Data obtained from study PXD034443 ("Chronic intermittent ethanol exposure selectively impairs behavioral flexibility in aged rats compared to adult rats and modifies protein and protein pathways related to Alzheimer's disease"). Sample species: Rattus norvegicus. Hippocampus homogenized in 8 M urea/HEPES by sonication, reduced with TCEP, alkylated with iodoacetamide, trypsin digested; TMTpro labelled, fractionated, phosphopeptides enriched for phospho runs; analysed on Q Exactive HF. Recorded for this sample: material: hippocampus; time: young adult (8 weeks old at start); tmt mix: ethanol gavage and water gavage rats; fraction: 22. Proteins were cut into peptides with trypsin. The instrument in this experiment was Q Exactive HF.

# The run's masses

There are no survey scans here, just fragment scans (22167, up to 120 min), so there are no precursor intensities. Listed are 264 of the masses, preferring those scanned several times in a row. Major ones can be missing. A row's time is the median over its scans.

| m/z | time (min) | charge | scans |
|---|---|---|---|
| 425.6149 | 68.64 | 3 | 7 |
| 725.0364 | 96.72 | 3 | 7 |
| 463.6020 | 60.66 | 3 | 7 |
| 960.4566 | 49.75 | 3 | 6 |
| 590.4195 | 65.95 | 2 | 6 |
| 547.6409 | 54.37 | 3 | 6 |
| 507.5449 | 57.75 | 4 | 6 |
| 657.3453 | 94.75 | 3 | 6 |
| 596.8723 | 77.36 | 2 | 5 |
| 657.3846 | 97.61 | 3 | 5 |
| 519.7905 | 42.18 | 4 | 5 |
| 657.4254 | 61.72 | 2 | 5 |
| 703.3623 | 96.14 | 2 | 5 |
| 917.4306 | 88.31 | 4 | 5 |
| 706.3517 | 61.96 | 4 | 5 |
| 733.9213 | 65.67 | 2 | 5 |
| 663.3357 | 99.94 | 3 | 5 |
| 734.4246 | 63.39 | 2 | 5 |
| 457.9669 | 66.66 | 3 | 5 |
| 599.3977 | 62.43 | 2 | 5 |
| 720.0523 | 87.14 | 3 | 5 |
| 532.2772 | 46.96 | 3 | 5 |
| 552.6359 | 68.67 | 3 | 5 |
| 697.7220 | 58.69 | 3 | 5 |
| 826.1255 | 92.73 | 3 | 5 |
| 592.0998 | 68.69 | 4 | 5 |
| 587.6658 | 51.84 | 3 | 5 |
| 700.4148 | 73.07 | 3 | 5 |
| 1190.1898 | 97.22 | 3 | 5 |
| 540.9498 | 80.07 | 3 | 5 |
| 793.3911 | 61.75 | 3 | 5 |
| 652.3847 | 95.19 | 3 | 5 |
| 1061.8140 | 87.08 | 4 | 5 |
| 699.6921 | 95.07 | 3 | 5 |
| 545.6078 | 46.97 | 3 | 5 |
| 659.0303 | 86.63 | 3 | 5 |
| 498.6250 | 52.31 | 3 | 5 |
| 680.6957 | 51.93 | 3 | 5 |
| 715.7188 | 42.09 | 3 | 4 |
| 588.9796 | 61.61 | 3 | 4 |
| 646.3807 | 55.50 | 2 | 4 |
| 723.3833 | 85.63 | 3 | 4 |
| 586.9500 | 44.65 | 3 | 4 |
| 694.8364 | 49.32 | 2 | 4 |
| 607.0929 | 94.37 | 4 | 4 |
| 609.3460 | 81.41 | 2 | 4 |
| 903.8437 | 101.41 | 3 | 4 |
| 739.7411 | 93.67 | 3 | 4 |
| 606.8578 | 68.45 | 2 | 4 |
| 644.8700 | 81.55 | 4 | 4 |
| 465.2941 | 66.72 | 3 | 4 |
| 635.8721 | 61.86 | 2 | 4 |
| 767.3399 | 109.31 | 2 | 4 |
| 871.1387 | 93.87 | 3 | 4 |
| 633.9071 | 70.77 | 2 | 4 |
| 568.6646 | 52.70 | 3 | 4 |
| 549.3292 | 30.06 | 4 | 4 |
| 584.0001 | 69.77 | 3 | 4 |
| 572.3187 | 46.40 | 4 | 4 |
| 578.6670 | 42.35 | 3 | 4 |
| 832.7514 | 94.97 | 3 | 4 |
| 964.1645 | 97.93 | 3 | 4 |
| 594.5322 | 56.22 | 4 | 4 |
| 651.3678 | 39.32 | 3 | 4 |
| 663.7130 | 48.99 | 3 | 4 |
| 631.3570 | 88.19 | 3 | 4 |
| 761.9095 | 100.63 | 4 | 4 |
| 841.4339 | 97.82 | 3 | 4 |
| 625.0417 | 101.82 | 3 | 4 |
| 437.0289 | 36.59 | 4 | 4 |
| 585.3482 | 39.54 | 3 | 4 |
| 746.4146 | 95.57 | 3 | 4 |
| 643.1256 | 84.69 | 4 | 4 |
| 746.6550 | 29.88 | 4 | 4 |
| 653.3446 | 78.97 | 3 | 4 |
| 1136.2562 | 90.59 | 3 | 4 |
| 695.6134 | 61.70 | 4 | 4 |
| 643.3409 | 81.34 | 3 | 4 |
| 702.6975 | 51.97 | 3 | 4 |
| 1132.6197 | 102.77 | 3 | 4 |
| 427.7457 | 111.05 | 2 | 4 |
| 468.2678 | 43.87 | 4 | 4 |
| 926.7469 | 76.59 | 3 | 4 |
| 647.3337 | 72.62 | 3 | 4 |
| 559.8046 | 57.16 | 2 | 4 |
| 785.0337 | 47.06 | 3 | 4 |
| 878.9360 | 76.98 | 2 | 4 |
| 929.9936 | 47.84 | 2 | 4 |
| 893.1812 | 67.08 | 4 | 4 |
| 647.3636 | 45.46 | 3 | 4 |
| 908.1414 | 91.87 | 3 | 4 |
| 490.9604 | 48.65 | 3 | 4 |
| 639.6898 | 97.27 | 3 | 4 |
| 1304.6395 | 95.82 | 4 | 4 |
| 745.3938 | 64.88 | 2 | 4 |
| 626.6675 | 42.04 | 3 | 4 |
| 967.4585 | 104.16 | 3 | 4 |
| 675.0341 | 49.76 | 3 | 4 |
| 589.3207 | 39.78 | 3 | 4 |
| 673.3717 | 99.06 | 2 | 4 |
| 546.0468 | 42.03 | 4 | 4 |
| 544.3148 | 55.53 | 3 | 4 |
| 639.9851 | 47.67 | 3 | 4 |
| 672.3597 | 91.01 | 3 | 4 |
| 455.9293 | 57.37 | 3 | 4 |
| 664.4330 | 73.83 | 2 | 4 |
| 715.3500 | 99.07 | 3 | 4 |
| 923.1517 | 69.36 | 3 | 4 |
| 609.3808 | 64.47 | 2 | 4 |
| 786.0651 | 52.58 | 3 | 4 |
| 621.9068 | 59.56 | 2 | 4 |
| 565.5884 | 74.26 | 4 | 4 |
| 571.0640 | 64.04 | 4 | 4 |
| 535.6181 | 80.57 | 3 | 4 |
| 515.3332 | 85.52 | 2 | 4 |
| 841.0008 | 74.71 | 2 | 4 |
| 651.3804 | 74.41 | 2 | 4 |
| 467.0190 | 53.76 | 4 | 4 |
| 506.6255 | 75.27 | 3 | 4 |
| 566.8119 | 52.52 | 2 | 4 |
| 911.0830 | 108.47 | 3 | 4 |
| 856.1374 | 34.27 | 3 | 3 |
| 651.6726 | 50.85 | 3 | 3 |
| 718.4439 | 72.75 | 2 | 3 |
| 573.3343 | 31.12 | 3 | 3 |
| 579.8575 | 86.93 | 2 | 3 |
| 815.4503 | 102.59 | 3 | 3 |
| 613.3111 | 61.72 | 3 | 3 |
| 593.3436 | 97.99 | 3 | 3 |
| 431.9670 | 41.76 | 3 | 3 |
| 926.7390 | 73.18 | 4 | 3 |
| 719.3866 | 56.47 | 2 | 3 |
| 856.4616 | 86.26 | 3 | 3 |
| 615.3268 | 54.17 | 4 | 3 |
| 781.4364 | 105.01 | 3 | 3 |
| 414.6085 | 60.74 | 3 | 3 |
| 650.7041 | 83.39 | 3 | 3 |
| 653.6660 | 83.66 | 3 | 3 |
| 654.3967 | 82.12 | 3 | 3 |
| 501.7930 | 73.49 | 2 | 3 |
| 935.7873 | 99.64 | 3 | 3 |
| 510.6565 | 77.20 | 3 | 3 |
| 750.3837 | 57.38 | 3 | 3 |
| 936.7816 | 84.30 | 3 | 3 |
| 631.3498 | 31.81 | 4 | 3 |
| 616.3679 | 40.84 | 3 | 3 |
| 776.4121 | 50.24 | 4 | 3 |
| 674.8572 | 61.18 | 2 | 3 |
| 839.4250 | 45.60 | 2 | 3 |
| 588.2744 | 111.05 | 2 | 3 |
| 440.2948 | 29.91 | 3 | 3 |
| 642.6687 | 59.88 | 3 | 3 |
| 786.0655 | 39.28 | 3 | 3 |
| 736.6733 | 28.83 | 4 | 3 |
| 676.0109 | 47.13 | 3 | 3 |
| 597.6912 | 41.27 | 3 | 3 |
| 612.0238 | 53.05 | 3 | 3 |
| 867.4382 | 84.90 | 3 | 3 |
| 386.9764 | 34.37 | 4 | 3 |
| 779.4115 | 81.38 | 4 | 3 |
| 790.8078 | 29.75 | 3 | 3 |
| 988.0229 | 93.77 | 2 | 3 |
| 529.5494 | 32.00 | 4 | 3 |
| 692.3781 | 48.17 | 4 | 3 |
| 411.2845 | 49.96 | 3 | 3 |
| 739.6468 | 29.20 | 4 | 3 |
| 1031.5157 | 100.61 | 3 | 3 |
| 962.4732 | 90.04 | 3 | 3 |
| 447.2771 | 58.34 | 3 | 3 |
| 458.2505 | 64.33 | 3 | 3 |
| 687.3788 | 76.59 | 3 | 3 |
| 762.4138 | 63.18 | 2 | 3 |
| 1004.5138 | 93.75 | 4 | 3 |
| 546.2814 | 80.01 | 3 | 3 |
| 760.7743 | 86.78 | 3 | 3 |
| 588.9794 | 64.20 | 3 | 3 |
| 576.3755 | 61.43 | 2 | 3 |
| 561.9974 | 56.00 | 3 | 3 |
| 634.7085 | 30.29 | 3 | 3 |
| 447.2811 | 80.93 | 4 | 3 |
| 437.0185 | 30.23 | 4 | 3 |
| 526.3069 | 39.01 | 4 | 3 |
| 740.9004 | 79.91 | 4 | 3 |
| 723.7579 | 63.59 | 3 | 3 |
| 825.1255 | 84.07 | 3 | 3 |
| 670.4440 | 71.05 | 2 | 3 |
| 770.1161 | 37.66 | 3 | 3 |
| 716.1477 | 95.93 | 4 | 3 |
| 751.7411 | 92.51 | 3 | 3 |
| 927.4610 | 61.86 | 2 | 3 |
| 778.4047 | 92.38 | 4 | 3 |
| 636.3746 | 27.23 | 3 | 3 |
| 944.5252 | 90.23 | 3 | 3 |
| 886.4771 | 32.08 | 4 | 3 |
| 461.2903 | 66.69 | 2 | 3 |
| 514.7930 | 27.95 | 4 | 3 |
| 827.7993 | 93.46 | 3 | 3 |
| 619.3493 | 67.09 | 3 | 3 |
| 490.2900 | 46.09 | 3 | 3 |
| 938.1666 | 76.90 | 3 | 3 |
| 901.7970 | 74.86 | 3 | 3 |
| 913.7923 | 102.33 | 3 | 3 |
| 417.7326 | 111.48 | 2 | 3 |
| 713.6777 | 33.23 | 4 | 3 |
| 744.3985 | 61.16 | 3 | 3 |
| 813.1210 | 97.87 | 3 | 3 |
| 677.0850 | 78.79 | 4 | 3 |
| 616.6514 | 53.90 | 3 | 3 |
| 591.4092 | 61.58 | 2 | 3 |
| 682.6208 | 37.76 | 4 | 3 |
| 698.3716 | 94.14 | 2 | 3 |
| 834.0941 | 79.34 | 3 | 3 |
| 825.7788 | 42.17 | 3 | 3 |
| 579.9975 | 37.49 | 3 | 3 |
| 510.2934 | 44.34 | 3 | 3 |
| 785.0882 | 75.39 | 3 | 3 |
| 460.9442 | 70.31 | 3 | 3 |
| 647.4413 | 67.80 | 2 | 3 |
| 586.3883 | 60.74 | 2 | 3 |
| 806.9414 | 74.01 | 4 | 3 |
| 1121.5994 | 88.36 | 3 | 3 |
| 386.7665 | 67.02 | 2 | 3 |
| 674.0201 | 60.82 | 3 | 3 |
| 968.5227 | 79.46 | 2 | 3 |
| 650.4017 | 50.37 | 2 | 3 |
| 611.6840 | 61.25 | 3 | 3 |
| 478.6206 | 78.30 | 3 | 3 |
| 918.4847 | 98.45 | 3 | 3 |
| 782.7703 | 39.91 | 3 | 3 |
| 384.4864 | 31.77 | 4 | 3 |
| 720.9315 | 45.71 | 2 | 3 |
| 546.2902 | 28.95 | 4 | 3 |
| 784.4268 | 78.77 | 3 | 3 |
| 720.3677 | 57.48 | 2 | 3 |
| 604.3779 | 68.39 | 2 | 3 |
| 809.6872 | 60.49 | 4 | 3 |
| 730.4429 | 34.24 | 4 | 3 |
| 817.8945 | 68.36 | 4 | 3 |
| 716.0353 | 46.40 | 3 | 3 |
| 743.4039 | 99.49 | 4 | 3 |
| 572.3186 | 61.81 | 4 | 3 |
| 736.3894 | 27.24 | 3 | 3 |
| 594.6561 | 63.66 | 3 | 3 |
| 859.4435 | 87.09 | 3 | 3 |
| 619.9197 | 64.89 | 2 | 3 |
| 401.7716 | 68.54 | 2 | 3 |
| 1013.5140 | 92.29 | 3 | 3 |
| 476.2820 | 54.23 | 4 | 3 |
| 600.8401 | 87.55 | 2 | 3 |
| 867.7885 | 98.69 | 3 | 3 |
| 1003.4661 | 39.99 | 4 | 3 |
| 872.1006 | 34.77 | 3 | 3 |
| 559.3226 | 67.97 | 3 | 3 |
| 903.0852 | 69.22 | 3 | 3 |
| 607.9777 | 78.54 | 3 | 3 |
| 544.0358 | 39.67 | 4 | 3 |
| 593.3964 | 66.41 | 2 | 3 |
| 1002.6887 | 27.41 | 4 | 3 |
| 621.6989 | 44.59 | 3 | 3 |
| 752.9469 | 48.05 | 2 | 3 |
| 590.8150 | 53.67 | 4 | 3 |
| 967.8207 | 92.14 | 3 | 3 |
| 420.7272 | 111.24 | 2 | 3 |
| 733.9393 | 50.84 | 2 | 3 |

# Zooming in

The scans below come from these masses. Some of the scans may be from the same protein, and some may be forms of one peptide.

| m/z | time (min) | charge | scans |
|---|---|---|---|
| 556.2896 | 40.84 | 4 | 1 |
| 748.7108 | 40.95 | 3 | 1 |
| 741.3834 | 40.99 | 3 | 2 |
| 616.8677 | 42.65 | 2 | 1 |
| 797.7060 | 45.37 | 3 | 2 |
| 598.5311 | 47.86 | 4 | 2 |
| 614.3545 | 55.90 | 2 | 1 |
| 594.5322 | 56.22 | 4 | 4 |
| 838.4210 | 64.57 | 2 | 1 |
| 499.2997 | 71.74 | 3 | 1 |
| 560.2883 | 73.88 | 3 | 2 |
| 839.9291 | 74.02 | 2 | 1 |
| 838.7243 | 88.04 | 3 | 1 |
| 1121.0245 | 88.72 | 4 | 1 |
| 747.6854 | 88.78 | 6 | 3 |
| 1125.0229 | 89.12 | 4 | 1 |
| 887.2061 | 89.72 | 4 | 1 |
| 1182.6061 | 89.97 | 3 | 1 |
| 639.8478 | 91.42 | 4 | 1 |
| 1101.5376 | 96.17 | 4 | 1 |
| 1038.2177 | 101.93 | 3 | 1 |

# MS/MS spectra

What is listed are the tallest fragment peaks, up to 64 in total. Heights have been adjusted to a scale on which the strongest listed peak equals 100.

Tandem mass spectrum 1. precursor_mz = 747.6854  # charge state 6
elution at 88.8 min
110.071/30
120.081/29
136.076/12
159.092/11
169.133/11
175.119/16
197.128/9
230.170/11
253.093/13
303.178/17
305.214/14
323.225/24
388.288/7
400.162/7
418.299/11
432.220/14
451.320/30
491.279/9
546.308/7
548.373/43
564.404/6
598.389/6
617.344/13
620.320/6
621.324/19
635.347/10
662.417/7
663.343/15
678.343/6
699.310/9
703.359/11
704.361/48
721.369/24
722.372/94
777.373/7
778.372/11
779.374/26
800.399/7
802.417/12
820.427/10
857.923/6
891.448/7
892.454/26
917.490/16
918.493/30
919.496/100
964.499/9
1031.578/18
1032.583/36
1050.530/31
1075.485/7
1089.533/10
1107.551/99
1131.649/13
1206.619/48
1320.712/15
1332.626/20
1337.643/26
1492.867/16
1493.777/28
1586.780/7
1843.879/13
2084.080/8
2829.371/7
First choice: [TMTpro]-HDFIGEFTSTFQEMQEGTANPGQEMQWDC[Carbamidomethyl]INPK[TMTpro], probability 0.60
From: Copine-6 (Cpne6, A6KH05), if the peptide is right
Fragment annotation: 451.320 y1; 548.373 y2; 662.417 y3; 1586.780 b11; 857.923 b12(2+); 1843.879 b13; 110.071 imm. H; 120.081 imm. F; 159.092 imm. W; 305.214 tag ion

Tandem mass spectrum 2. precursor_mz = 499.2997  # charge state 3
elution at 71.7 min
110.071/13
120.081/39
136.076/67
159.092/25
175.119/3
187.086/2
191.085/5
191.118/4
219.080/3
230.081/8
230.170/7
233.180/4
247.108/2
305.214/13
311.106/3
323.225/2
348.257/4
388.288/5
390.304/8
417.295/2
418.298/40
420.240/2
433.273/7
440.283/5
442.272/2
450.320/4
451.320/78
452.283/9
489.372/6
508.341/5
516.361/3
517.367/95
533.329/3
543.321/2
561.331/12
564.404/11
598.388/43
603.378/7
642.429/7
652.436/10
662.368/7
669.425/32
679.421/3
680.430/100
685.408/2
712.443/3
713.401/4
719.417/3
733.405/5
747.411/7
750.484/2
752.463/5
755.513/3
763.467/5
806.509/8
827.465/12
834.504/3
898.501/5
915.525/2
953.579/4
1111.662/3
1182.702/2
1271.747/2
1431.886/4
First choice: [TMTpro]-LVYM[Oxidation]AFK[TMTpro], probability 0.99
From: Dihydropyrimidinase-related protein 2 (Dpysl2, P47942)
Fragment annotation: 451.320 y1; 598.388 y2; 669.425 y3; 418.298 b1; 517.367 b2; 680.430 b3; 827.465 b4; 898.501 b5; 752.463 y4-CH4SO; 915.525 y5-CH4SO; 763.467 b4-CH4SO; 834.504 b5-CH4SO; 390.304 a1; 489.372 a2; 652.436 a3; 191.085 internal-M[Oxidation]A-CO; 219.080 internal-M[Oxidation]A; 311.106 internal-YM[Oxidation]; 120.081 imm. F; 136.076 imm. Y; 305.214 tag ion

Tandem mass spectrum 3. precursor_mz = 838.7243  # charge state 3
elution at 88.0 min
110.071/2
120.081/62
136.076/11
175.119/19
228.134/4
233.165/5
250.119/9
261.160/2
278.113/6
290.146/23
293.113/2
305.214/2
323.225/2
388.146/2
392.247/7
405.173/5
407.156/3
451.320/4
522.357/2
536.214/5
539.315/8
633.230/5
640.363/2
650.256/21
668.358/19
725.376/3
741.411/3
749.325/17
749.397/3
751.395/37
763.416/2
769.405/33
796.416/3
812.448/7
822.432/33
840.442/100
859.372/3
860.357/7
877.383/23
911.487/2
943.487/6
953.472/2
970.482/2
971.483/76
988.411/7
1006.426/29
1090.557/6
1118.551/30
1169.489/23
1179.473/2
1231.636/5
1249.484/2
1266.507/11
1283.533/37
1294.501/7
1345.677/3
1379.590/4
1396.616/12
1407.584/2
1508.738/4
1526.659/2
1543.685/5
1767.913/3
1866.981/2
First choice: [TMTpro]-SFETAMFINYEQVNMDDR, probability 0.99
From: Leucine carboxyl methyltransferase 1 (Lcmt1, Q6P4Z6)
Fragment annotation: 175.119 y1; 290.146 y2; 405.173 y3; 536.214 y4; 650.256 y5; 749.325 y6; 877.383 y7; 1006.426 y8; 1169.489 y9; 1283.533 y10; 1396.616 y11; 1543.685 y12; 392.247 b1; 539.315 b2; 668.358 b3; 769.405 b4; 840.442 b5; 971.483 b6; 1118.551 b7; 1231.636 b8; 1345.677 b9; 1508.738 b10; 388.146 y3-NH3; 633.230 y5-NH3; 859.372 y7-H2O; 860.357 y7-NH3; 1266.507 y10-NH3; 1379.590 y11-NH3; 1526.659 y12-NH3; 751.395 b4-H2O; 822.432 b5-H2O; 953.472 b6-H2O; 640.363 a3; 741.411 a4; 812.448 a5; 943.487 a6; 1090.557 a7; 228.134 internal-IN; 233.165 internal-FI-CO; 250.119 internal-NY-CO; 261.160 internal-FI; 278.113 internal-NY; 293.113 internal-YE; 407.156 internal-NYE; 120.081 imm. F; 136.076 imm. Y; 305.214 tag ion

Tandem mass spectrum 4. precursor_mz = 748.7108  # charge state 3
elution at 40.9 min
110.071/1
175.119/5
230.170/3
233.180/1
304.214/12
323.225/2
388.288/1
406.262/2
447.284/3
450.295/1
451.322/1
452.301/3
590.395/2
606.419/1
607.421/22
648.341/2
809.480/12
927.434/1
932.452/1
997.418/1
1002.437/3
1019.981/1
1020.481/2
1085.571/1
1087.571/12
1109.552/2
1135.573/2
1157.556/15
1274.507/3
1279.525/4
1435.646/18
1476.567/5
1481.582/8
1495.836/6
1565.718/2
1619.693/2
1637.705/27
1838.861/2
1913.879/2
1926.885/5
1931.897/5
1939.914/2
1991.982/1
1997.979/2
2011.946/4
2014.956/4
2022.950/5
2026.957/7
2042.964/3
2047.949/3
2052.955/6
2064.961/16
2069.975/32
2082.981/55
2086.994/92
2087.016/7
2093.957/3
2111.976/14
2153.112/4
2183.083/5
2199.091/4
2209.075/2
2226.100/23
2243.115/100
First choice: [TMTpro]-TVGGIC[Carbamidomethyl]QDYDSDK[TMTpro]R, carrying a sodium ion in place of a proton (+21.982 Da) at an undetermined site, probability 0.40
From: Copine-6 (Cpne6, A6KH05), if the peptide is right
Fragment annotation: 175.119 y1; 607.421 y2; 304.214 y2(2+); 809.480 y4; 1087.571 y6; 1838.861 y13; 406.262 b1; 1157.556 b8; 1435.646 b10; 1637.705 b12; 590.395 y2-NH3; 1619.693 b12-H2O

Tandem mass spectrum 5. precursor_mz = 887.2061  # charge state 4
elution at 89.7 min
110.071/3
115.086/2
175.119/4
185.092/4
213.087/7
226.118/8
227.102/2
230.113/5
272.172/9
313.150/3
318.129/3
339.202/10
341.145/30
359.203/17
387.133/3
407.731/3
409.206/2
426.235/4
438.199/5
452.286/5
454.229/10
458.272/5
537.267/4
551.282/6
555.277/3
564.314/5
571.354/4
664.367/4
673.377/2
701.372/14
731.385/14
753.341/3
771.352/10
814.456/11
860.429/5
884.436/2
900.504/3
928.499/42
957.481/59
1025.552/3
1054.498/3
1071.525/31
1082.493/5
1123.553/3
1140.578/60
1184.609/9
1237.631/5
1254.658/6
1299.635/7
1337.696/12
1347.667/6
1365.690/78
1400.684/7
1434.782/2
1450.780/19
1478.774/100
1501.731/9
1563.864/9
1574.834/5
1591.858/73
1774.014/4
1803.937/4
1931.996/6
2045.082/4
First choice: [TMTpro]-MQHLNPDPQLIPDQITTDINPEC[Carbamidomethyl]LVSPR, probability 0.99
From: FERM domain containing kindlin 2 (Fermt2, A0A8I6G699)
Fragment annotation: 175.119 y1; 272.172 y2; 359.203 y3; 458.272 y4; 571.354 y5; 731.385 y6; 860.429 y7; 957.481 y8; 1071.525 y9; 1184.609 y10; 1299.635 y11; 1400.684 y12; 1501.731 y13; 564.314 b2; 701.372 b3; 814.456 b4; 407.731 b4(2+); 928.499 b5; 1025.552 b6; 1140.578 b7; 1237.631 b8; 1365.690 b9; 1478.774 b10; 1591.858 b11; 1803.937 b13; 1931.996 b14; 2045.082 b15; 1054.498 y9-NH3; 1123.553 b7-NH3; 1347.667 b9-H2O; 1574.834 b11-NH3; 673.377 a3; 900.504 a5; 1337.696 a9; 1450.780 a10; 1563.864 a11; 185.092 internal-SP; 213.087 internal-PD; 226.118 internal-PQ; 227.102 internal-PE; 318.129 internal-TTD; 339.202 internal-PQL; 341.145 internal-DPQ; 387.133 internal-PEC[Carbamidomethyl]; 438.199 internal-PDPQ; 452.286 internal-PQLI; 454.229 internal-DPQL; 551.282 internal-PDPQL; 555.277 internal-PDQIT; 664.367 internal-PDPQLI; 110.071 imm. H

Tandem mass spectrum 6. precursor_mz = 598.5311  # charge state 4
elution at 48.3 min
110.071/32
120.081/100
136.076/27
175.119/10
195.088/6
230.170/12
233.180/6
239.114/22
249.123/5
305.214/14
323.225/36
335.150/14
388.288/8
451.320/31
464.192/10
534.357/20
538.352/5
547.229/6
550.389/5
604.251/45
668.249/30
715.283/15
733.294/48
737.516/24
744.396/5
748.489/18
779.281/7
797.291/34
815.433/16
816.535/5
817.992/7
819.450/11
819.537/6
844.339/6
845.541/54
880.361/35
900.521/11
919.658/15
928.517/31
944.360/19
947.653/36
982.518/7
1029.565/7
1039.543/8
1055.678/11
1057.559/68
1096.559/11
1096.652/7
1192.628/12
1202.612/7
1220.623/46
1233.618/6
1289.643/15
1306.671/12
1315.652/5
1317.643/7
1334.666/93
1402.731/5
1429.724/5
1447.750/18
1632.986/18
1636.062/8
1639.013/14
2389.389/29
First choice: [TMTpro]-THNSALEYNIFEGM[Oxidation]EC[Carbamidomethyl]R, probability 0.99
From: Dihydropyrimidinase-related protein 2 (Dpysl2, P47942)
Fragment annotation: 175.119 y1; 335.150 y2; 464.192 y3; 668.249 y5; 797.291 y6; 944.360 y7; 744.396 b4; 815.433 b5; 928.517 b6; 1057.559 b7; 1220.623 b8; 1334.666 b9; 1447.750 b10; 547.229 y4-CH4SO; 604.251 y5-CH4SO; 733.294 y6-CH4SO; 779.281 y6-H2O; 880.361 y7-CH4SO; 1039.543 b7-H2O; 1202.612 b8-H2O; 1317.643 b9-NH3; 900.521 a6; 1029.565 a7; 1192.628 a8; 1306.671 a9; 110.071 imm. H; 120.081 imm. F; 136.076 imm. Y; 305.214 tag ion

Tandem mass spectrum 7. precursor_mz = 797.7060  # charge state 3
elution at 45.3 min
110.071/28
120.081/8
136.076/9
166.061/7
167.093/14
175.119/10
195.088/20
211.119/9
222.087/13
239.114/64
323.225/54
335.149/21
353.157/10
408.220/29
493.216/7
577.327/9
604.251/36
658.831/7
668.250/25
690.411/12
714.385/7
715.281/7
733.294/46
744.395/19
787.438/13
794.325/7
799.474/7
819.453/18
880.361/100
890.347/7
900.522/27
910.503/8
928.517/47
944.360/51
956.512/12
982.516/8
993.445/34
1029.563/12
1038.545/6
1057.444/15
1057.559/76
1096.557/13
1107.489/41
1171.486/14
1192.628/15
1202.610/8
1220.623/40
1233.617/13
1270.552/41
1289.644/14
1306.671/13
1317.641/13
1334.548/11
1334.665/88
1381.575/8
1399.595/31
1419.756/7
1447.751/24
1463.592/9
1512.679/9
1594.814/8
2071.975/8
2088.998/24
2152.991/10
The same neutral mass as scan 6, in a different charge state, but 3 min earlier. The peaks in common include scan 6's b7, b8, b9, b10, y1, y2, y5 and y7.
First choice: [TMTpro]-THNSALEYNIFEGM[Oxidation]EC[Carbamidomethyl]R, probability 0.99
From: Dihydropyrimidinase-related protein 2 (Dpysl2, P47942)
Fragment annotation: 175.119 y1; 335.149 y2; 668.250 y5; 944.360 y7; 1057.444 y8; 1171.486 y9; 1334.548 y10; 1463.592 y11; 744.395 b4; 408.220 b5(2+); 928.517 b6; 1057.559 b7; 1220.623 b8; 1334.665 b9; 1447.751 b10; 1594.814 b11; 604.251 y5-CH4SO; 733.294 y6-CH4SO; 880.361 y7-CH4SO; 993.445 y8-CH4SO; 1107.489 y9-CH4SO; 1270.552 y10-CH4SO; 1399.595 y11-CH4SO; 1512.679 y12-CH4SO; 910.503 b6-H2O; 1202.610 b8-H2O; 1317.641 b9-NH3; 658.831 b9-H2O(2+); 2152.991 b16-CH4SO; 900.522 a6; 1029.563 a7; 1192.628 a8; 1306.671 a9; 1419.756 a10; 110.071 imm. H; 120.081 imm. F; 136.076 imm. Y

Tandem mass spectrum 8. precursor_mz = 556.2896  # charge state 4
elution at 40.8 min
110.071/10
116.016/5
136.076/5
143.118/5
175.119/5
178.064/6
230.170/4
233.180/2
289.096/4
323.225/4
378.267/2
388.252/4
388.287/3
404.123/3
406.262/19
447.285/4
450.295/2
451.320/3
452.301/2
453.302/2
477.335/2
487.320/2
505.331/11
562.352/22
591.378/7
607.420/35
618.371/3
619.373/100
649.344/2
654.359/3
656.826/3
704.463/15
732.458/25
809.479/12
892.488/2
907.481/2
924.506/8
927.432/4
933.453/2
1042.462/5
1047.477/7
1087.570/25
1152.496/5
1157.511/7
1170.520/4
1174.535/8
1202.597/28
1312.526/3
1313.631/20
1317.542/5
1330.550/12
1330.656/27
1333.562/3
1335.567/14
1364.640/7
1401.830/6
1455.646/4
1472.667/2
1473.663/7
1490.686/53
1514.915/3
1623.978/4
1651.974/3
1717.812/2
First choice: [TMTpro]-TVGGIC[Carbamidomethyl]QDYDSDK[TMTpro]R, probability 0.99
From: Copine-6 (Cpne6, A6KH05)
Fragment annotation: 175.119 y1; 607.420 y2; 809.479 y4; 924.506 y5; 1087.570 y6; 1202.597 y7; 1330.656 y8; 1490.686 y9; 1717.812 y12; 406.262 b1; 505.331 b2; 562.352 b3; 619.373 b4; 732.458 b5; 892.488 b6; 907.481 y5-NH3; 1313.631 y8-NH3; 656.826 y8-H2O(2+); 1472.667 y9-H2O; 1473.663 y9-NH3; 487.320 b2-H2O; 378.267 a1; 477.335 a2; 591.378 a4; 704.463 a5; 289.096 internal-C[Carbamidomethyl]Q; 404.123 internal-C[Carbamidomethyl]QD; 136.076 imm. Y

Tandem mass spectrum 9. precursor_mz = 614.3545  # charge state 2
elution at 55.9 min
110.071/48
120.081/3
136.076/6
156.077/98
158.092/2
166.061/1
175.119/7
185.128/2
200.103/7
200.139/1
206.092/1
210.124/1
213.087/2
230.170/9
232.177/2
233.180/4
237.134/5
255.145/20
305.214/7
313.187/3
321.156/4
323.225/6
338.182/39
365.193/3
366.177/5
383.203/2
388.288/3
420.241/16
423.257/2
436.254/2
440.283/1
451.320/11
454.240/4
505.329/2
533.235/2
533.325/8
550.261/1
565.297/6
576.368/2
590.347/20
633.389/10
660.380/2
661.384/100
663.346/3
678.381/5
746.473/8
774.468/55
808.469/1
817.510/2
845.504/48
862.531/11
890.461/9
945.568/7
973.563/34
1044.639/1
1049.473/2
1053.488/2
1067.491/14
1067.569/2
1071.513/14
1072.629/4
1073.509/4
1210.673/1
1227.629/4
First choice: [TMTpro]-DIGAIAQVH, probability 0.99
From: Dihydropyrimidinase-related protein 2 (Dpysl2, P47942)
Fragment annotation: 156.077 y1; 255.145 y2; 383.203 y3; 454.240 y4; 808.469 y8; 420.241 b1; 533.325 b2; 590.347 b3; 661.384 b4; 774.468 b5; 845.504 b6; 973.563 b7; 1072.629 b8; 237.134 y2-H2O; 365.193 y3-H2O; 366.177 y3-NH3; 505.329 a2; 633.389 a4; 746.473 a5; 817.510 a6; 945.568 a7; 1044.639 a8; 185.128 internal-AI; 200.103 internal-AQ; 313.187 internal-IAQ; 110.071 imm. H; 305.214 tag ion

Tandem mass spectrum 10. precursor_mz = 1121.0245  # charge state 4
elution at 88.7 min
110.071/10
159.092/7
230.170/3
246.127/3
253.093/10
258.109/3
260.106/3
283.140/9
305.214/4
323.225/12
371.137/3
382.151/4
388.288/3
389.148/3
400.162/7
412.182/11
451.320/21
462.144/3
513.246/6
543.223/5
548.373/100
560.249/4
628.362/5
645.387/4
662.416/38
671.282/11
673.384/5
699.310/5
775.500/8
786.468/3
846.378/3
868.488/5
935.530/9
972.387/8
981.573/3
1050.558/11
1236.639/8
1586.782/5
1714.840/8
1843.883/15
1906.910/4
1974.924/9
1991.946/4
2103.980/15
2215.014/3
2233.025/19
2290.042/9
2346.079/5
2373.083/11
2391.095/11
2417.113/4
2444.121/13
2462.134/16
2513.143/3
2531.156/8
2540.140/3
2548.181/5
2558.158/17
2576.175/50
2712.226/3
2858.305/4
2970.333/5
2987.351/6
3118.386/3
First choice: [TMTpro]-HDFIGEFTSTFQEMQEGTANPGQEMQWDC[Carbamidomethyl]INPK[TMTpro], probability 0.90
From: Copine-6 (Cpne6, A6KH05)
Fragment annotation: 451.320 y1; 548.373 y2; 662.416 y3; 775.500 y4; 935.530 y5; 1050.558 y6; 1236.639 y7; 1906.910 y13; 1586.782 b11; 1714.840 b12; 1843.883 b13; 1974.924 b14; 645.387 y3-NH3; 2233.025 y17-NH3; 2215.014 b16-NH3; 2373.083 b18-NH3; 2444.121 b19-NH3; 2558.158 b20-NH3; 2712.226 b22-NH3; 258.109 internal-QE; 260.106 internal-MQ; 283.140 internal-ANP; 371.137 internal-QEM-H2O; 389.148 internal-QEM; 412.182 internal-PGQE; 462.144 internal-WDC[Carbamidomethyl]; 543.223 internal-PGQEM; 671.282 internal-PGQEMQ; 110.071 imm. H; 159.092 imm. W; 305.214 tag ion

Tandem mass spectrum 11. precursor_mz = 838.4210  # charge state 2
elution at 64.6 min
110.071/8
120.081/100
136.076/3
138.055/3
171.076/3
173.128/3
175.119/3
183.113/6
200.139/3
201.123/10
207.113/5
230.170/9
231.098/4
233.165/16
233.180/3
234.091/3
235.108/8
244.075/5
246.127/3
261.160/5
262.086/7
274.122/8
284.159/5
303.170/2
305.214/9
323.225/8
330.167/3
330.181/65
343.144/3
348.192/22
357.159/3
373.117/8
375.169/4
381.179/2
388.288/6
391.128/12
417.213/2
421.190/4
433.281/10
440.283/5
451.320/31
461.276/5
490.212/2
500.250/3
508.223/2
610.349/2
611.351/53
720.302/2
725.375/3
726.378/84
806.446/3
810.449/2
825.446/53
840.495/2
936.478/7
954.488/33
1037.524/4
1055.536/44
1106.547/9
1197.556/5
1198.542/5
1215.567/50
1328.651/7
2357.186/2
First choice: LSFIC[Carbamidomethyl]TEVDC[Carbamidomethyl]K[TMTpro], probability 0.99
From: FERM domain containing kindlin 2 (Fermt2, A0A8I6G699)
Fragment annotation: 451.320 y1; 611.351 y2; 726.378 y3; 825.446 y4; 954.488 y5; 1055.536 y6; 1215.567 y7; 1328.651 y8; 201.123 b2; 348.192 b3; 461.276 b4; 936.478 y5-H2O; 1037.524 y6-H2O; 1197.556 y7-H2O; 1198.542 y7-NH3; 183.113 b2-H2O; 330.181 b3-H2O; 173.128 a2; 433.281 a4; 207.113 internal-SF-CO; 231.098 internal-TE; 233.165 internal-FI-CO; 234.091 internal-C[Carbamidomethyl]T-CO; 235.108 internal-SF; 244.075 internal-C[Carbamidomethyl]T-H2O; 246.127 internal-IC[Carbamidomethyl]-CO; 261.160 internal-FI; 262.086 internal-C[Carbamidomethyl]T; 274.122 internal-IC[Carbamidomethyl]; 330.167 internal-TEV; 357.159 internal-IC[Carbamidomethyl]T-H2O; 373.117 internal-C[Carbamidomethyl]TE-H2O; 375.169 internal-IC[Carbamidomethyl]T; 391.128 internal-C[Carbamidomethyl]TE; 421.190 internal-FIC[Carbamidomethyl]; 508.223 internal-SFIC[Carbamidomethyl]; 120.081 imm. F; 305.214 tag ion

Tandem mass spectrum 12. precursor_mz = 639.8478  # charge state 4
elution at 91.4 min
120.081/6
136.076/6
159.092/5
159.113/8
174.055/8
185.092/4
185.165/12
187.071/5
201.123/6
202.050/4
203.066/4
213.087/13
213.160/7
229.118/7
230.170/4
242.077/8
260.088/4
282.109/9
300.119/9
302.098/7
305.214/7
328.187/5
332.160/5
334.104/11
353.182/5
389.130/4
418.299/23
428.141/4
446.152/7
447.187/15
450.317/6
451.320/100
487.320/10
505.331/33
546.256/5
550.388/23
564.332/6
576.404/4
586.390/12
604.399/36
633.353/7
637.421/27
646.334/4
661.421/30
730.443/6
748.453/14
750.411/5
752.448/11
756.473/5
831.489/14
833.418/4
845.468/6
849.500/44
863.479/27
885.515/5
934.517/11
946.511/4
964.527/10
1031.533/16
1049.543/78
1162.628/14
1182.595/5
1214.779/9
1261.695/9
First choice: [TMTpro]-ISVGSDADLVIW[Dioxidation]DPDSVK[TMTpro], probability 0.90
From: Dihydropyrimidinase-related protein 2 (Dpysl2, P47942)
Fragment annotation: 451.320 y1; 550.388 y2; 637.421 y3; 752.448 y4; 849.500 y5; 964.527 y6; 1182.595 y7; 418.299 b1; 505.331 b2; 604.399 b3; 661.421 b4; 748.453 b5; 863.479 b6; 934.517 b7; 1049.543 b8; 1162.628 b9; 1261.695 b10; 831.489 y5-H2O; 946.511 y6-H2O; 487.320 b2-H2O; 586.390 b3-H2O; 730.443 b5-H2O; 845.468 b6-H2O; 1031.533 b8-H2O; 576.404 a3; 185.092 internal-DP-CO; 185.165 internal-LV-CO; 187.071 internal-DA; 201.123 internal-DL-CO; 203.066 internal-SD; 213.087 internal-DP; 213.160 internal-LV; 229.118 internal-DL; 242.077 internal-GSD-H2O; 260.088 internal-GSD; 282.109 internal-PDS-H2O; 300.119 internal-PDS; 302.098 internal-DAD; 328.187 internal-DLV; 332.160 internal-IW[Dioxidation]; 334.104 internal-W[Dioxidation]D; 389.130 internal-SDAD; 447.187 internal-IW[Dioxidation]D; 546.256 internal-VIW[Dioxidation]D; 159.092 imm. W; 305.214 tag ion

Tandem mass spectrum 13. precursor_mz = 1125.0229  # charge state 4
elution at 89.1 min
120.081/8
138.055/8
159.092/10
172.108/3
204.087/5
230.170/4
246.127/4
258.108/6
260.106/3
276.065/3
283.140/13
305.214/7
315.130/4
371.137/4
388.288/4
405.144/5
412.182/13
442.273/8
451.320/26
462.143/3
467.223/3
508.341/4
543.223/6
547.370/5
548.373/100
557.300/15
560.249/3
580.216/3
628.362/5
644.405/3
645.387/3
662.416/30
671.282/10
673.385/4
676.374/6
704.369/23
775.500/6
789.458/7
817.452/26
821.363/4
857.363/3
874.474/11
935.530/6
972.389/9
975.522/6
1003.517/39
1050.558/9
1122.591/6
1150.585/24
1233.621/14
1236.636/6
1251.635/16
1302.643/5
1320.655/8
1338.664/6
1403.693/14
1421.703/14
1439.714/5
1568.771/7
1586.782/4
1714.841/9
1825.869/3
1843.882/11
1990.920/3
Compared with scan 10, the neutral mass is about 15.99 Da heavier. Shared peaks include that scan's b13, y1, y2, y3, y4, y5, y6 and y7. Shifted by that mass: that scan's b14 to 1990.920.
First choice: [TMTpro]-HDFIGEFTSTFQEM[Oxidation]QEGTANPGQEMQWDC[Carbamidomethyl]INPK[TMTpro], probability 0.90; else [TMTpro]-HDFIGEFTSTFQEMQEGTANPGQEM[Oxidation]QWDC[Carbamidomethyl]INPK[TMTpro], probability 0.10
The peaks do not settle the modification site.
From: Copine-6 (Cpne6, A6KH05)
Fragment annotation (best match): 451.320 y1; 548.373 y2; 662.416 y3; 775.500 y4; 935.530 y5; 1050.558 y6; 1236.636 y7; 442.273 b1; 557.300 b2; 704.369 b3; 817.452 b4; 874.474 b5; 1003.517 b6; 1150.585 b7; 1251.635 b8; 1338.664 b9; 1439.714 b10; 1586.782 b11; 1714.841 b12; 1843.882 b13; 1990.920 b14; 644.405 y3-H2O; 645.387 y3-NH3; 1233.621 b8-H2O; 1320.655 b9-H2O; 1421.703 b10-H2O; 1568.771 b11-H2O; 1825.869 b13-H2O; 676.374 a3; 789.458 a4; 975.522 a6; 1122.591 a7; 258.108 internal-QE; 260.106 internal-MQ; 276.065 internal-DC[Carbamidomethyl]; 283.140 internal-ANP; 315.130 internal-QEG; 405.144 internal-QEM[Oxidation]; 412.182 internal-PGQE; 462.143 internal-WDC[Carbamidomethyl]; 543.223 internal-PGQEM; 671.282 internal-PGQEMQ; 120.081 imm. F; 159.092 imm. W; 305.214 tag ion

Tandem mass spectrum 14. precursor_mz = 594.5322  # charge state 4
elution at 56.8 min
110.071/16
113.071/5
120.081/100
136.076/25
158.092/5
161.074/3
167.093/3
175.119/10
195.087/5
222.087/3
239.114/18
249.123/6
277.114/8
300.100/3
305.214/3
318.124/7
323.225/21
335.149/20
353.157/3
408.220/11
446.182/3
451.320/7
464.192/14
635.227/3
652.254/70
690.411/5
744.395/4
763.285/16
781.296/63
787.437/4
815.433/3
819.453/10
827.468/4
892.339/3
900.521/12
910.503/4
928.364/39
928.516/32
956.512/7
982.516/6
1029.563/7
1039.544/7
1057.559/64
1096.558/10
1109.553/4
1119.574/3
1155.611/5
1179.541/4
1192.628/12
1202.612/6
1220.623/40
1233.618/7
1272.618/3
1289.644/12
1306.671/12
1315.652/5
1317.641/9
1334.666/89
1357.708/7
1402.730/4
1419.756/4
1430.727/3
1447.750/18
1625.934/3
Compared with scan 6, this peptide measures about 16.00 Da lighter. Recurring here: scan 6's b6, b7, b8, b9, b10, y1, y2 and y3. Moved by the same mass: scan 6's y5 to 652.254, y6 to 781.296, y7 to 928.364.
First choice: [TMTpro]-THNSALEYNIFEGMEC[Carbamidomethyl]R, probability 0.99
From: Dihydropyrimidinase-related protein 2 (Dpysl2, P47942)
Fragment annotation: 175.119 y1; 335.149 y2; 464.192 y3; 652.254 y5; 781.296 y6; 928.364 y7; 744.395 b4; 815.433 b5; 408.220 b5(2+); 928.516 b6; 1057.559 b7; 1220.623 b8; 1334.666 b9; 1447.750 b10; 158.092 y1-NH3; 318.124 y2-NH3; 446.182 y3-H2O; 635.227 y5-NH3; 763.285 y6-H2O; 910.503 b6-H2O; 1039.544 b7-H2O; 1202.612 b8-H2O; 1317.641 b9-NH3; 1430.727 b10-NH3; 787.437 a5; 900.521 a6; 1029.563 a7; 1192.628 a8; 1306.671 a9; 1419.756 a10; 110.071 imm. H; 120.081 imm. F; 136.076 imm. Y; 305.214 tag ion

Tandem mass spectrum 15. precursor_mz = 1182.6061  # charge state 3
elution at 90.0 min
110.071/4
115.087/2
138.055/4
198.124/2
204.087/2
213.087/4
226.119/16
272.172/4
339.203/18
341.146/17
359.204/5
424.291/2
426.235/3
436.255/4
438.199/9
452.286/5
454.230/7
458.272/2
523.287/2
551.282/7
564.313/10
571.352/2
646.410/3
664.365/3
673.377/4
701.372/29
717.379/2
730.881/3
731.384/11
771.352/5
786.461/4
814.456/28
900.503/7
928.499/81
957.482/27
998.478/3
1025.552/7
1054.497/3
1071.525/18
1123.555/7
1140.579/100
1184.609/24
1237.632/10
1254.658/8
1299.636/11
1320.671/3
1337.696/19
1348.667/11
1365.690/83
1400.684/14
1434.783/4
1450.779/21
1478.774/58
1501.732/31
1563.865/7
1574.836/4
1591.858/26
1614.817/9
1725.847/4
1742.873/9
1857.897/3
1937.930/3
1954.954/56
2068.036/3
The same neutral mass as scan 5, in a different charge state and at about the same time. Recurring here: that scan's y5, y6, y8, y9, y10, y11, y12 and y13.
First choice: [TMTpro]-MQHLNPDPQLIPDQITTDINPEC[Carbamidomethyl]LVSPR, probability 0.99
From: FERM domain containing kindlin 2 (Fermt2, A0A8I6G699)
Fragment annotation: 272.172 y2; 359.204 y3; 458.272 y4; 571.352 y5; 731.384 y6; 957.482 y8; 1071.525 y9; 1184.609 y10; 1299.636 y11; 1400.684 y12; 1501.732 y13; 1614.817 y14; 1742.873 y15; 1857.897 y16; 1954.954 y17; 2068.036 y18; 436.255 b1; 564.313 b2; 701.372 b3; 814.456 b4; 928.499 b5; 1025.552 b6; 1140.579 b7; 1237.632 b8; 1365.690 b9; 1478.774 b10; 1591.858 b11; 1054.497 y9-NH3; 1725.847 y15-NH3; 1937.930 y17-NH3; 1123.555 b7-NH3; 1348.667 b9-NH3; 730.881 b10-H2O(2+); 1574.836 b11-NH3; 673.377 a3; 786.461 a4; 900.503 a5; 1337.696 a9; 1450.779 a10; 1563.865 a11; 198.124 internal-PQ-CO; 213.087 internal-PD; 226.119 internal-PQ; 339.203 internal-PQL; 341.146 internal-DPQ; 438.199 internal-PDPQ; 452.286 internal-PQLI; 454.230 internal-DPQL; 551.282 internal-PDPQL; 664.365 internal-PDPQLI; 110.071 imm. H

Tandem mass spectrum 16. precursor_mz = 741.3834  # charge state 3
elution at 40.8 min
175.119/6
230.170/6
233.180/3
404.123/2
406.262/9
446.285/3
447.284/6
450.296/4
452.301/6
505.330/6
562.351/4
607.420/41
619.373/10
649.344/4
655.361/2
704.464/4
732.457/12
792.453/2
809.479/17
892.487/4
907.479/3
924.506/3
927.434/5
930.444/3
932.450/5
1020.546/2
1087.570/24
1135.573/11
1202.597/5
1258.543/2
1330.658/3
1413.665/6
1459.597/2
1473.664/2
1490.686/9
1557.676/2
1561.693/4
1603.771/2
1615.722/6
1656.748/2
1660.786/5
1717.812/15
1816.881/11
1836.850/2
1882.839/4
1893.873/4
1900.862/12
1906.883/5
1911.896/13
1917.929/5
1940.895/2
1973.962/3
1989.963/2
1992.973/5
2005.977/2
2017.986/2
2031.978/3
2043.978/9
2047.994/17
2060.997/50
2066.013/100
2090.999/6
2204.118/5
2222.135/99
Same neutral mass as scan 8, in a different charge state and at about the same time. Recurring here: that scan's y2, y4, y5, y6, y7, y8, y9 and y12.
First choice: [TMTpro]-TVGGIC[Carbamidomethyl]QDYDSDK[TMTpro]R, probability 0.99
From: Copine-6 (Cpne6, A6KH05)
Fragment annotation: 175.119 y1; 607.420 y2; 809.479 y4; 924.506 y5; 1087.570 y6; 1202.597 y7; 1330.658 y8; 1490.686 y9; 1603.771 y10; 1660.786 y11; 1717.812 y12; 1816.881 y13; 406.262 b1; 505.330 b2; 562.351 b3; 619.373 b4; 732.457 b5; 892.487 b6; 1020.546 b7; 1135.573 b8; 1413.665 b10; 1615.722 b12; 792.453 y4-NH3; 907.479 y5-NH3; 1473.664 y9-NH3; 704.464 a5; 2222.135 precursor; 404.123 internal-C[Carbamidomethyl]QD

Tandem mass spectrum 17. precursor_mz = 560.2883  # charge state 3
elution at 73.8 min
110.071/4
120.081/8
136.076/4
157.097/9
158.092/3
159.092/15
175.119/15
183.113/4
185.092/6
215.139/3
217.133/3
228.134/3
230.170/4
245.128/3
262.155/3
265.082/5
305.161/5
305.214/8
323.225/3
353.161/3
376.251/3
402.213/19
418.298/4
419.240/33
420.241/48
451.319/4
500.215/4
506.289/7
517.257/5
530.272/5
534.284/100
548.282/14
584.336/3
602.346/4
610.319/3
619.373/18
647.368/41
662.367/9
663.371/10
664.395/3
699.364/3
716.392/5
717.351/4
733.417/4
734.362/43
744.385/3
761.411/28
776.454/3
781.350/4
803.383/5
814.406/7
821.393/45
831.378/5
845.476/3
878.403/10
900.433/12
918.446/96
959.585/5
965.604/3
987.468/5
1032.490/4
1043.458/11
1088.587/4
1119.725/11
First choice: [TMTpro]-N[Deamidated]NLNPSWEPFR, probability 0.98
From: Copine-6 (Cpne6, A6KH05)
Fragment annotation: 175.119 y1; 419.240 y3; 548.282 y4; 734.362 y5; 821.393 y6; 918.446 y7; 1032.490 y8; 420.241 b1; 534.284 b2; 647.368 b3; 761.411 b4; 158.092 y1-NH3; 305.161 y2-NH3; 402.213 y3-NH3; 530.272 y4-H2O; 803.383 y6-H2O; 900.433 y7-H2O; 517.257 b2-NH3; 744.385 b4-NH3; 506.289 a2; 619.373 a3; 733.417 a4; 157.097 internal-PS-CO; 185.092 internal-PS; 217.133 internal-PF-CO; 228.134 internal-NL; 245.128 internal-PF; 500.215 internal-PSWE; 120.081 imm. F; 159.092 imm. W; 305.214 tag ion

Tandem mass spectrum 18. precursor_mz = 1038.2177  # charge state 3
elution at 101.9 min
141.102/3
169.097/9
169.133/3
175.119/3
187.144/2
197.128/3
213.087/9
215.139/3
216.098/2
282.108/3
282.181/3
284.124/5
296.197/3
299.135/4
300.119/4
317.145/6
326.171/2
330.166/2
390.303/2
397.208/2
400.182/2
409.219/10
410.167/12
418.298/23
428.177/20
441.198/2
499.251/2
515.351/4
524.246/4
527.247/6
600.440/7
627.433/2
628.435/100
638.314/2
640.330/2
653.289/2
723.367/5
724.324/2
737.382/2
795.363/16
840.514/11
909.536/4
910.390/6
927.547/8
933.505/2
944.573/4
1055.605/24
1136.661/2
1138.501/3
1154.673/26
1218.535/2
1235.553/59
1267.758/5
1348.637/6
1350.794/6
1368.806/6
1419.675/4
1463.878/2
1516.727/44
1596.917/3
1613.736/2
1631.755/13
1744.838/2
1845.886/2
First choice: [TMTpro]-LPIPDSQVLTIDPALPVEDAAEDYAR, probability 0.99
From: 6-phosphogluconolactonase (Pgls, P85971)
Fragment annotation: 175.119 y1; 409.219 y3; 524.246 y4; 653.289 y5; 724.324 y6; 795.363 y7; 910.390 y8; 1138.501 y10; 1235.553 y11; 1348.637 y12; 1419.675 y13; 1516.727 y14; 1631.755 y15; 1744.838 y16; 1845.886 y17; 418.298 b1; 515.351 b2; 628.435 b3; 840.514 b5; 927.547 b6; 1055.605 b7; 1154.673 b8; 1267.758 b9; 1368.806 b10; 1596.917 b12; 1218.535 y11-NH3; 1613.736 y15-H2O; 909.536 b6-H2O; 1136.661 b8-H2O; 1350.794 b10-H2O; 1463.878 b11-H2O; 390.303 a1; 600.440 a3; 141.102 internal-PA-CO; 169.097 internal-PA; 169.133 internal-PV-CO; 187.144 internal-LT-CO; 197.128 internal-PV; 213.087 internal-PD; 215.139 internal-LT; 216.098 internal-SQ; 282.108 internal-PDS-H2O; 282.181 internal-PAL; 284.124 internal-DPA; 300.119 internal-PDS; 326.171 internal-IPD; 330.166 internal-TID; 397.208 internal-IDPA; 428.177 internal-PDSQ; 441.198 internal-PVED; 527.247 internal-PDSQV; 638.314 internal-PIPDSQ; 640.330 internal-PDSQVL

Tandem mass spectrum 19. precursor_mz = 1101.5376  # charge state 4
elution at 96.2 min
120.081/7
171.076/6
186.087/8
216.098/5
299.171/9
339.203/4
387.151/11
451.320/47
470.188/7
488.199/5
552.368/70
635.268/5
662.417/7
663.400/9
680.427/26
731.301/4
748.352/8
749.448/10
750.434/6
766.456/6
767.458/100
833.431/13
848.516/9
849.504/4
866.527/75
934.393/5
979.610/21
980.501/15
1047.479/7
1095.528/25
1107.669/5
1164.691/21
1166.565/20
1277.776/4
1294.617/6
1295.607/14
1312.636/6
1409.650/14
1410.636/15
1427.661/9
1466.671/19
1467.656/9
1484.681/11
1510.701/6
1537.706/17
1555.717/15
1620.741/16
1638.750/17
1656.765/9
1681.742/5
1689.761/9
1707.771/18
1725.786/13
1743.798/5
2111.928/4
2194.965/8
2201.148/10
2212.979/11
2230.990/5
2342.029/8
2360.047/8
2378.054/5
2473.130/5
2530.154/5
First choice: QPLQFHVFDAEDGATSPSSDTFLGSTEC[Carbamidomethyl]TLGQIVSQTK[TMTpro], probability 0.90
From: Copine-6 (Cpne6, A6KH05)
Fragment annotation: 451.320 y1; 552.368 y2; 680.427 y3; 767.458 y4; 866.527 y5; 979.610 y6; 1107.669 y7; 1164.691 y8; 1277.776 y9; 339.203 b3; 1312.636 b11; 1427.661 b12; 1484.681 b13; 1555.717 b14; 1656.765 b15; 1743.798 b16; 2230.990 b21; 2378.054 b22; 662.417 y3-H2O; 663.400 y3-NH3; 749.448 y4-H2O; 750.434 y4-NH3; 848.516 y5-H2O; 849.504 y5-NH3; 833.431 b7-NH3; 980.501 b8-NH3; 1095.528 b9-NH3; 1166.565 b10-NH3; 1294.617 b11-H2O; 1295.607 b11-NH3; 1409.650 b12-H2O; 1410.636 b12-NH3; 1466.671 b13-H2O; 1467.656 b13-NH3; 1537.706 b14-H2O; 1638.750 b15-H2O; 1725.786 b16-H2O; 2111.928 b20-H2O; 2212.979 b21-H2O; 2360.047 b22-H2O; 2473.130 b23-H2O; 2530.154 b24-H2O; 186.087 internal-GQ; 216.098 internal-SQ; 299.171 internal-LGQ; 387.151 internal-PSSD; 488.199 internal-PSSDT; 635.268 internal-PSSDTF; 120.081 imm. F

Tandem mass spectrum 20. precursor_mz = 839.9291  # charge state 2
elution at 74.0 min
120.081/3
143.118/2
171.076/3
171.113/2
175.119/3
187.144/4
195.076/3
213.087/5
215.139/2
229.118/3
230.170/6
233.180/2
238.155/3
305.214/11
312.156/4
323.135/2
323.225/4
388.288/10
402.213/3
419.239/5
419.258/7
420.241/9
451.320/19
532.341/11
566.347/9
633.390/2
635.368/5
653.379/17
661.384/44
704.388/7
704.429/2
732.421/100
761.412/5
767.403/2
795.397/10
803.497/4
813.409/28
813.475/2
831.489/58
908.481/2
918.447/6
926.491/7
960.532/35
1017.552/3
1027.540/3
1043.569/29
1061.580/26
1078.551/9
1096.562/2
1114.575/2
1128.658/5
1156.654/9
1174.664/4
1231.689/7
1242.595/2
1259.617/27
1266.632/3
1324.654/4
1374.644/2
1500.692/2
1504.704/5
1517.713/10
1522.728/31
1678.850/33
First choice: [TMTpro]-N[Deamidated]NLNPSWEPFR, probability 0.35
From: Copine-6 (Cpne6, A6KH05), if the peptide is right
Fragment annotation: 175.119 y1; 419.239 y3; 918.447 y7; 1259.617 y10; 420.241 b1; 761.412 b4; 402.213 y3-NH3; 1678.850 precursor; 120.081 imm. F; 305.214 tag ion

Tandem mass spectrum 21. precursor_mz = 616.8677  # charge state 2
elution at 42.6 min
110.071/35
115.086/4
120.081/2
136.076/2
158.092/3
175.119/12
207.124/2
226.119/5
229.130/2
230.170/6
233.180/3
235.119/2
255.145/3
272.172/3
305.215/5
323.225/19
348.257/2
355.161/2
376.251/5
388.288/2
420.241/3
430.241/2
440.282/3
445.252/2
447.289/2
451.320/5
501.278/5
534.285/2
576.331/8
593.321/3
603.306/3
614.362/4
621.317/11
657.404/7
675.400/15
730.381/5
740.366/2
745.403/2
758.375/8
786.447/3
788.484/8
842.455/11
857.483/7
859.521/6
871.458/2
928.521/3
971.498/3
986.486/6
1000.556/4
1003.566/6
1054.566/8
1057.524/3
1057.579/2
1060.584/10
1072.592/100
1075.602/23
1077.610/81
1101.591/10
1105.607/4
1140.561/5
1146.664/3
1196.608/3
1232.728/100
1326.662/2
First choice: [TMTpro]-AAEVIAQAR, probability 0.90
From: Dihydropyrimidinase-related protein 2 (Dpysl2, P47942)
Fragment annotation: 175.119 y1; 445.252 y4; 657.404 y6; 786.447 y7; 857.483 y8; 376.251 b1; 447.289 b2; 576.331 b3; 675.400 b4; 788.484 b5; 859.521 b6; 158.092 y1-NH3; 229.130 y2-NH3; 420.241 y8-H2O(2+); 348.257 a1; 1232.728 precursor; 305.215 tag ion

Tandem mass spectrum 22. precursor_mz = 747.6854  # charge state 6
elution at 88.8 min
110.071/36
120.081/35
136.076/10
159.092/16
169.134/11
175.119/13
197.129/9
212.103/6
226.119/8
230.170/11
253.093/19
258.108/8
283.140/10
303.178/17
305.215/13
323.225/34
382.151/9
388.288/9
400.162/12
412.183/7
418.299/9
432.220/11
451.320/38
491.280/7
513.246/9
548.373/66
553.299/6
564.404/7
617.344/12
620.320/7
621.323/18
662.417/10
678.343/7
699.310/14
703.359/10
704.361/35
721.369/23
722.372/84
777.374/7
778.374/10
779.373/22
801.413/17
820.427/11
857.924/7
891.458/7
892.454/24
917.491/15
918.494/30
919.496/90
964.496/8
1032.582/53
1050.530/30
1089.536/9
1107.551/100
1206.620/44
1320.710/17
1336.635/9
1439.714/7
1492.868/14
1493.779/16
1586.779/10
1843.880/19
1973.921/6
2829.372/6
The same neutral mass as scan 10, in a different charge state and at about the same time. Recurring here: that scan's b11, b13, y1, y2 and y3.
First choice: [TMTpro]-HDFIGEFTSTFQEMQEGTANPGQEMQWDC[Carbamidomethyl]INPK[TMTpro], probability 0.90
From: Copine-6 (Cpne6, A6KH05)
Fragment annotation: 451.320 y1; 548.373 y2; 662.417 y3; 1439.714 b10; 1586.779 b11; 857.924 b12(2+); 1843.880 b13; 283.140 internal-ANP; 412.183 internal-PGQE; 110.071 imm. H; 120.081 imm. F; 159.092 imm. W; 305.215 tag ion

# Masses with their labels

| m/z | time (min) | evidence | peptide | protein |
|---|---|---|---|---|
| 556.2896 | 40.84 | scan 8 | [TMTpro]-TVGGIC[Carbamidomethyl]QDYDSDK[TMTpro]R | Cpne6 |
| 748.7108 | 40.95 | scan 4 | [TMTpro]-TVGGIC[Carbamidomethyl]QDYDSDK[TMTpro]R with a sodium ion in place of a proton (+21.982 Da); the site is not settled (only a guess) | Cpne6, if the peptide is right |
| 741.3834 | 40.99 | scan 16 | [TMTpro]-TVGGIC[Carbamidomethyl]QDYDSDK[TMTpro]R | Cpne6 |
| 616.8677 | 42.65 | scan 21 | [TMTpro]-AAEVIAQAR | Dpysl2 |
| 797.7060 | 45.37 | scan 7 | [TMTpro]-THNSALEYNIFEGM[Oxidation]EC[Carbamidomethyl]R | Dpysl2 |
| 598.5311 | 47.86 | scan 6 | [TMTpro]-THNSALEYNIFEGM[Oxidation]EC[Carbamidomethyl]R | Dpysl2 |
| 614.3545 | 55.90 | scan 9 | [TMTpro]-DIGAIAQVH | Dpysl2 |
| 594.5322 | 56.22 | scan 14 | [TMTpro]-THNSALEYNIFEGMEC[Carbamidomethyl]R | Dpysl2 |
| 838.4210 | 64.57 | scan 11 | LSFIC[Carbamidomethyl]TEVDC[Carbamidomethyl]K[TMTpro] | Fermt2 |
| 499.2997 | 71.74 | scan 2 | [TMTpro]-LVYM[Oxidation]AFK[TMTpro] | Dpysl2 |
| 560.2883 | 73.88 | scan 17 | [TMTpro]-N[Deamidated]NLNPSWEPFR | Cpne6 |
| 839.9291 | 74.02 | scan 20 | [TMTpro]-N[Deamidated]NLNPSWEPFR (only a guess) | Cpne6, if the peptide is right |
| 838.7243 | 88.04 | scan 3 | [TMTpro]-SFETAMFINYEQVNMDDR | Lcmt1 |
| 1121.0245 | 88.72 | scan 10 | [TMTpro]-HDFIGEFTSTFQEMQEGTANPGQEMQWDC[Carbamidomethyl]INPK[TMTpro] | Cpne6 |
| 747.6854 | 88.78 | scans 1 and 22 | [TMTpro]-HDFIGEFTSTFQEMQEGTANPGQEMQWDC[Carbamidomethyl]INPK[TMTpro] | Cpne6 |
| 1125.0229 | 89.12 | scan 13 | [TMTpro]-HDFIGEFTSTFQEM[Oxidation]QEGTANPGQEMQWDC[Carbamidomethyl]INPK[TMTpro] (site uncertain) | Cpne6 |
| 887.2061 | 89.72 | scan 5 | [TMTpro]-MQHLNPDPQLIPDQITTDINPEC[Carbamidomethyl]LVSPR | Fermt2 |
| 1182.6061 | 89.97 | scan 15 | [TMTpro]-MQHLNPDPQLIPDQITTDINPEC[Carbamidomethyl]LVSPR | Fermt2 |
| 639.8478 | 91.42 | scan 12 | [TMTpro]-ISVGSDADLVIW[Dioxidation]DPDSVK[TMTpro] | Dpysl2 |
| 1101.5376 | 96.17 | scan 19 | QPLQFHVFDAEDGATSPSSDTFLGSTEC[Carbamidomethyl]TLGQIVSQTK[TMTpro] | Cpne6 |
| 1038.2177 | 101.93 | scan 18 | [TMTpro]-LPIPDSQVLTIDPALPVEDAAEDYAR | Pgls |

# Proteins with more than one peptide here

- Scans 2, 6, 7, 9, 12, 14 and 21: 5 peptides of Dihydropyrimidinase-related protein 2 (Dpysl2, P47942). These scans cover residues 165-171, 190-198, 260-268, 401-418 and 424-440 of its 572 residues.
- Scans 5, 11 and 15: 2 peptides of FERM domain containing kindlin 2 (Fermt2, A0A8I6G699). These scans cover residues 745-772 and 881-891 of its 927 residues.
- Scans 8, 10, 13, 16, 17, 19 and 22: 4 peptides of Copine-6 (Cpne6, A6KH05). These scans cover residues 85-122, 198-208, 236-268 and 343-356 of its 557 residues. Scans 1, 4 and 20 may belong here too.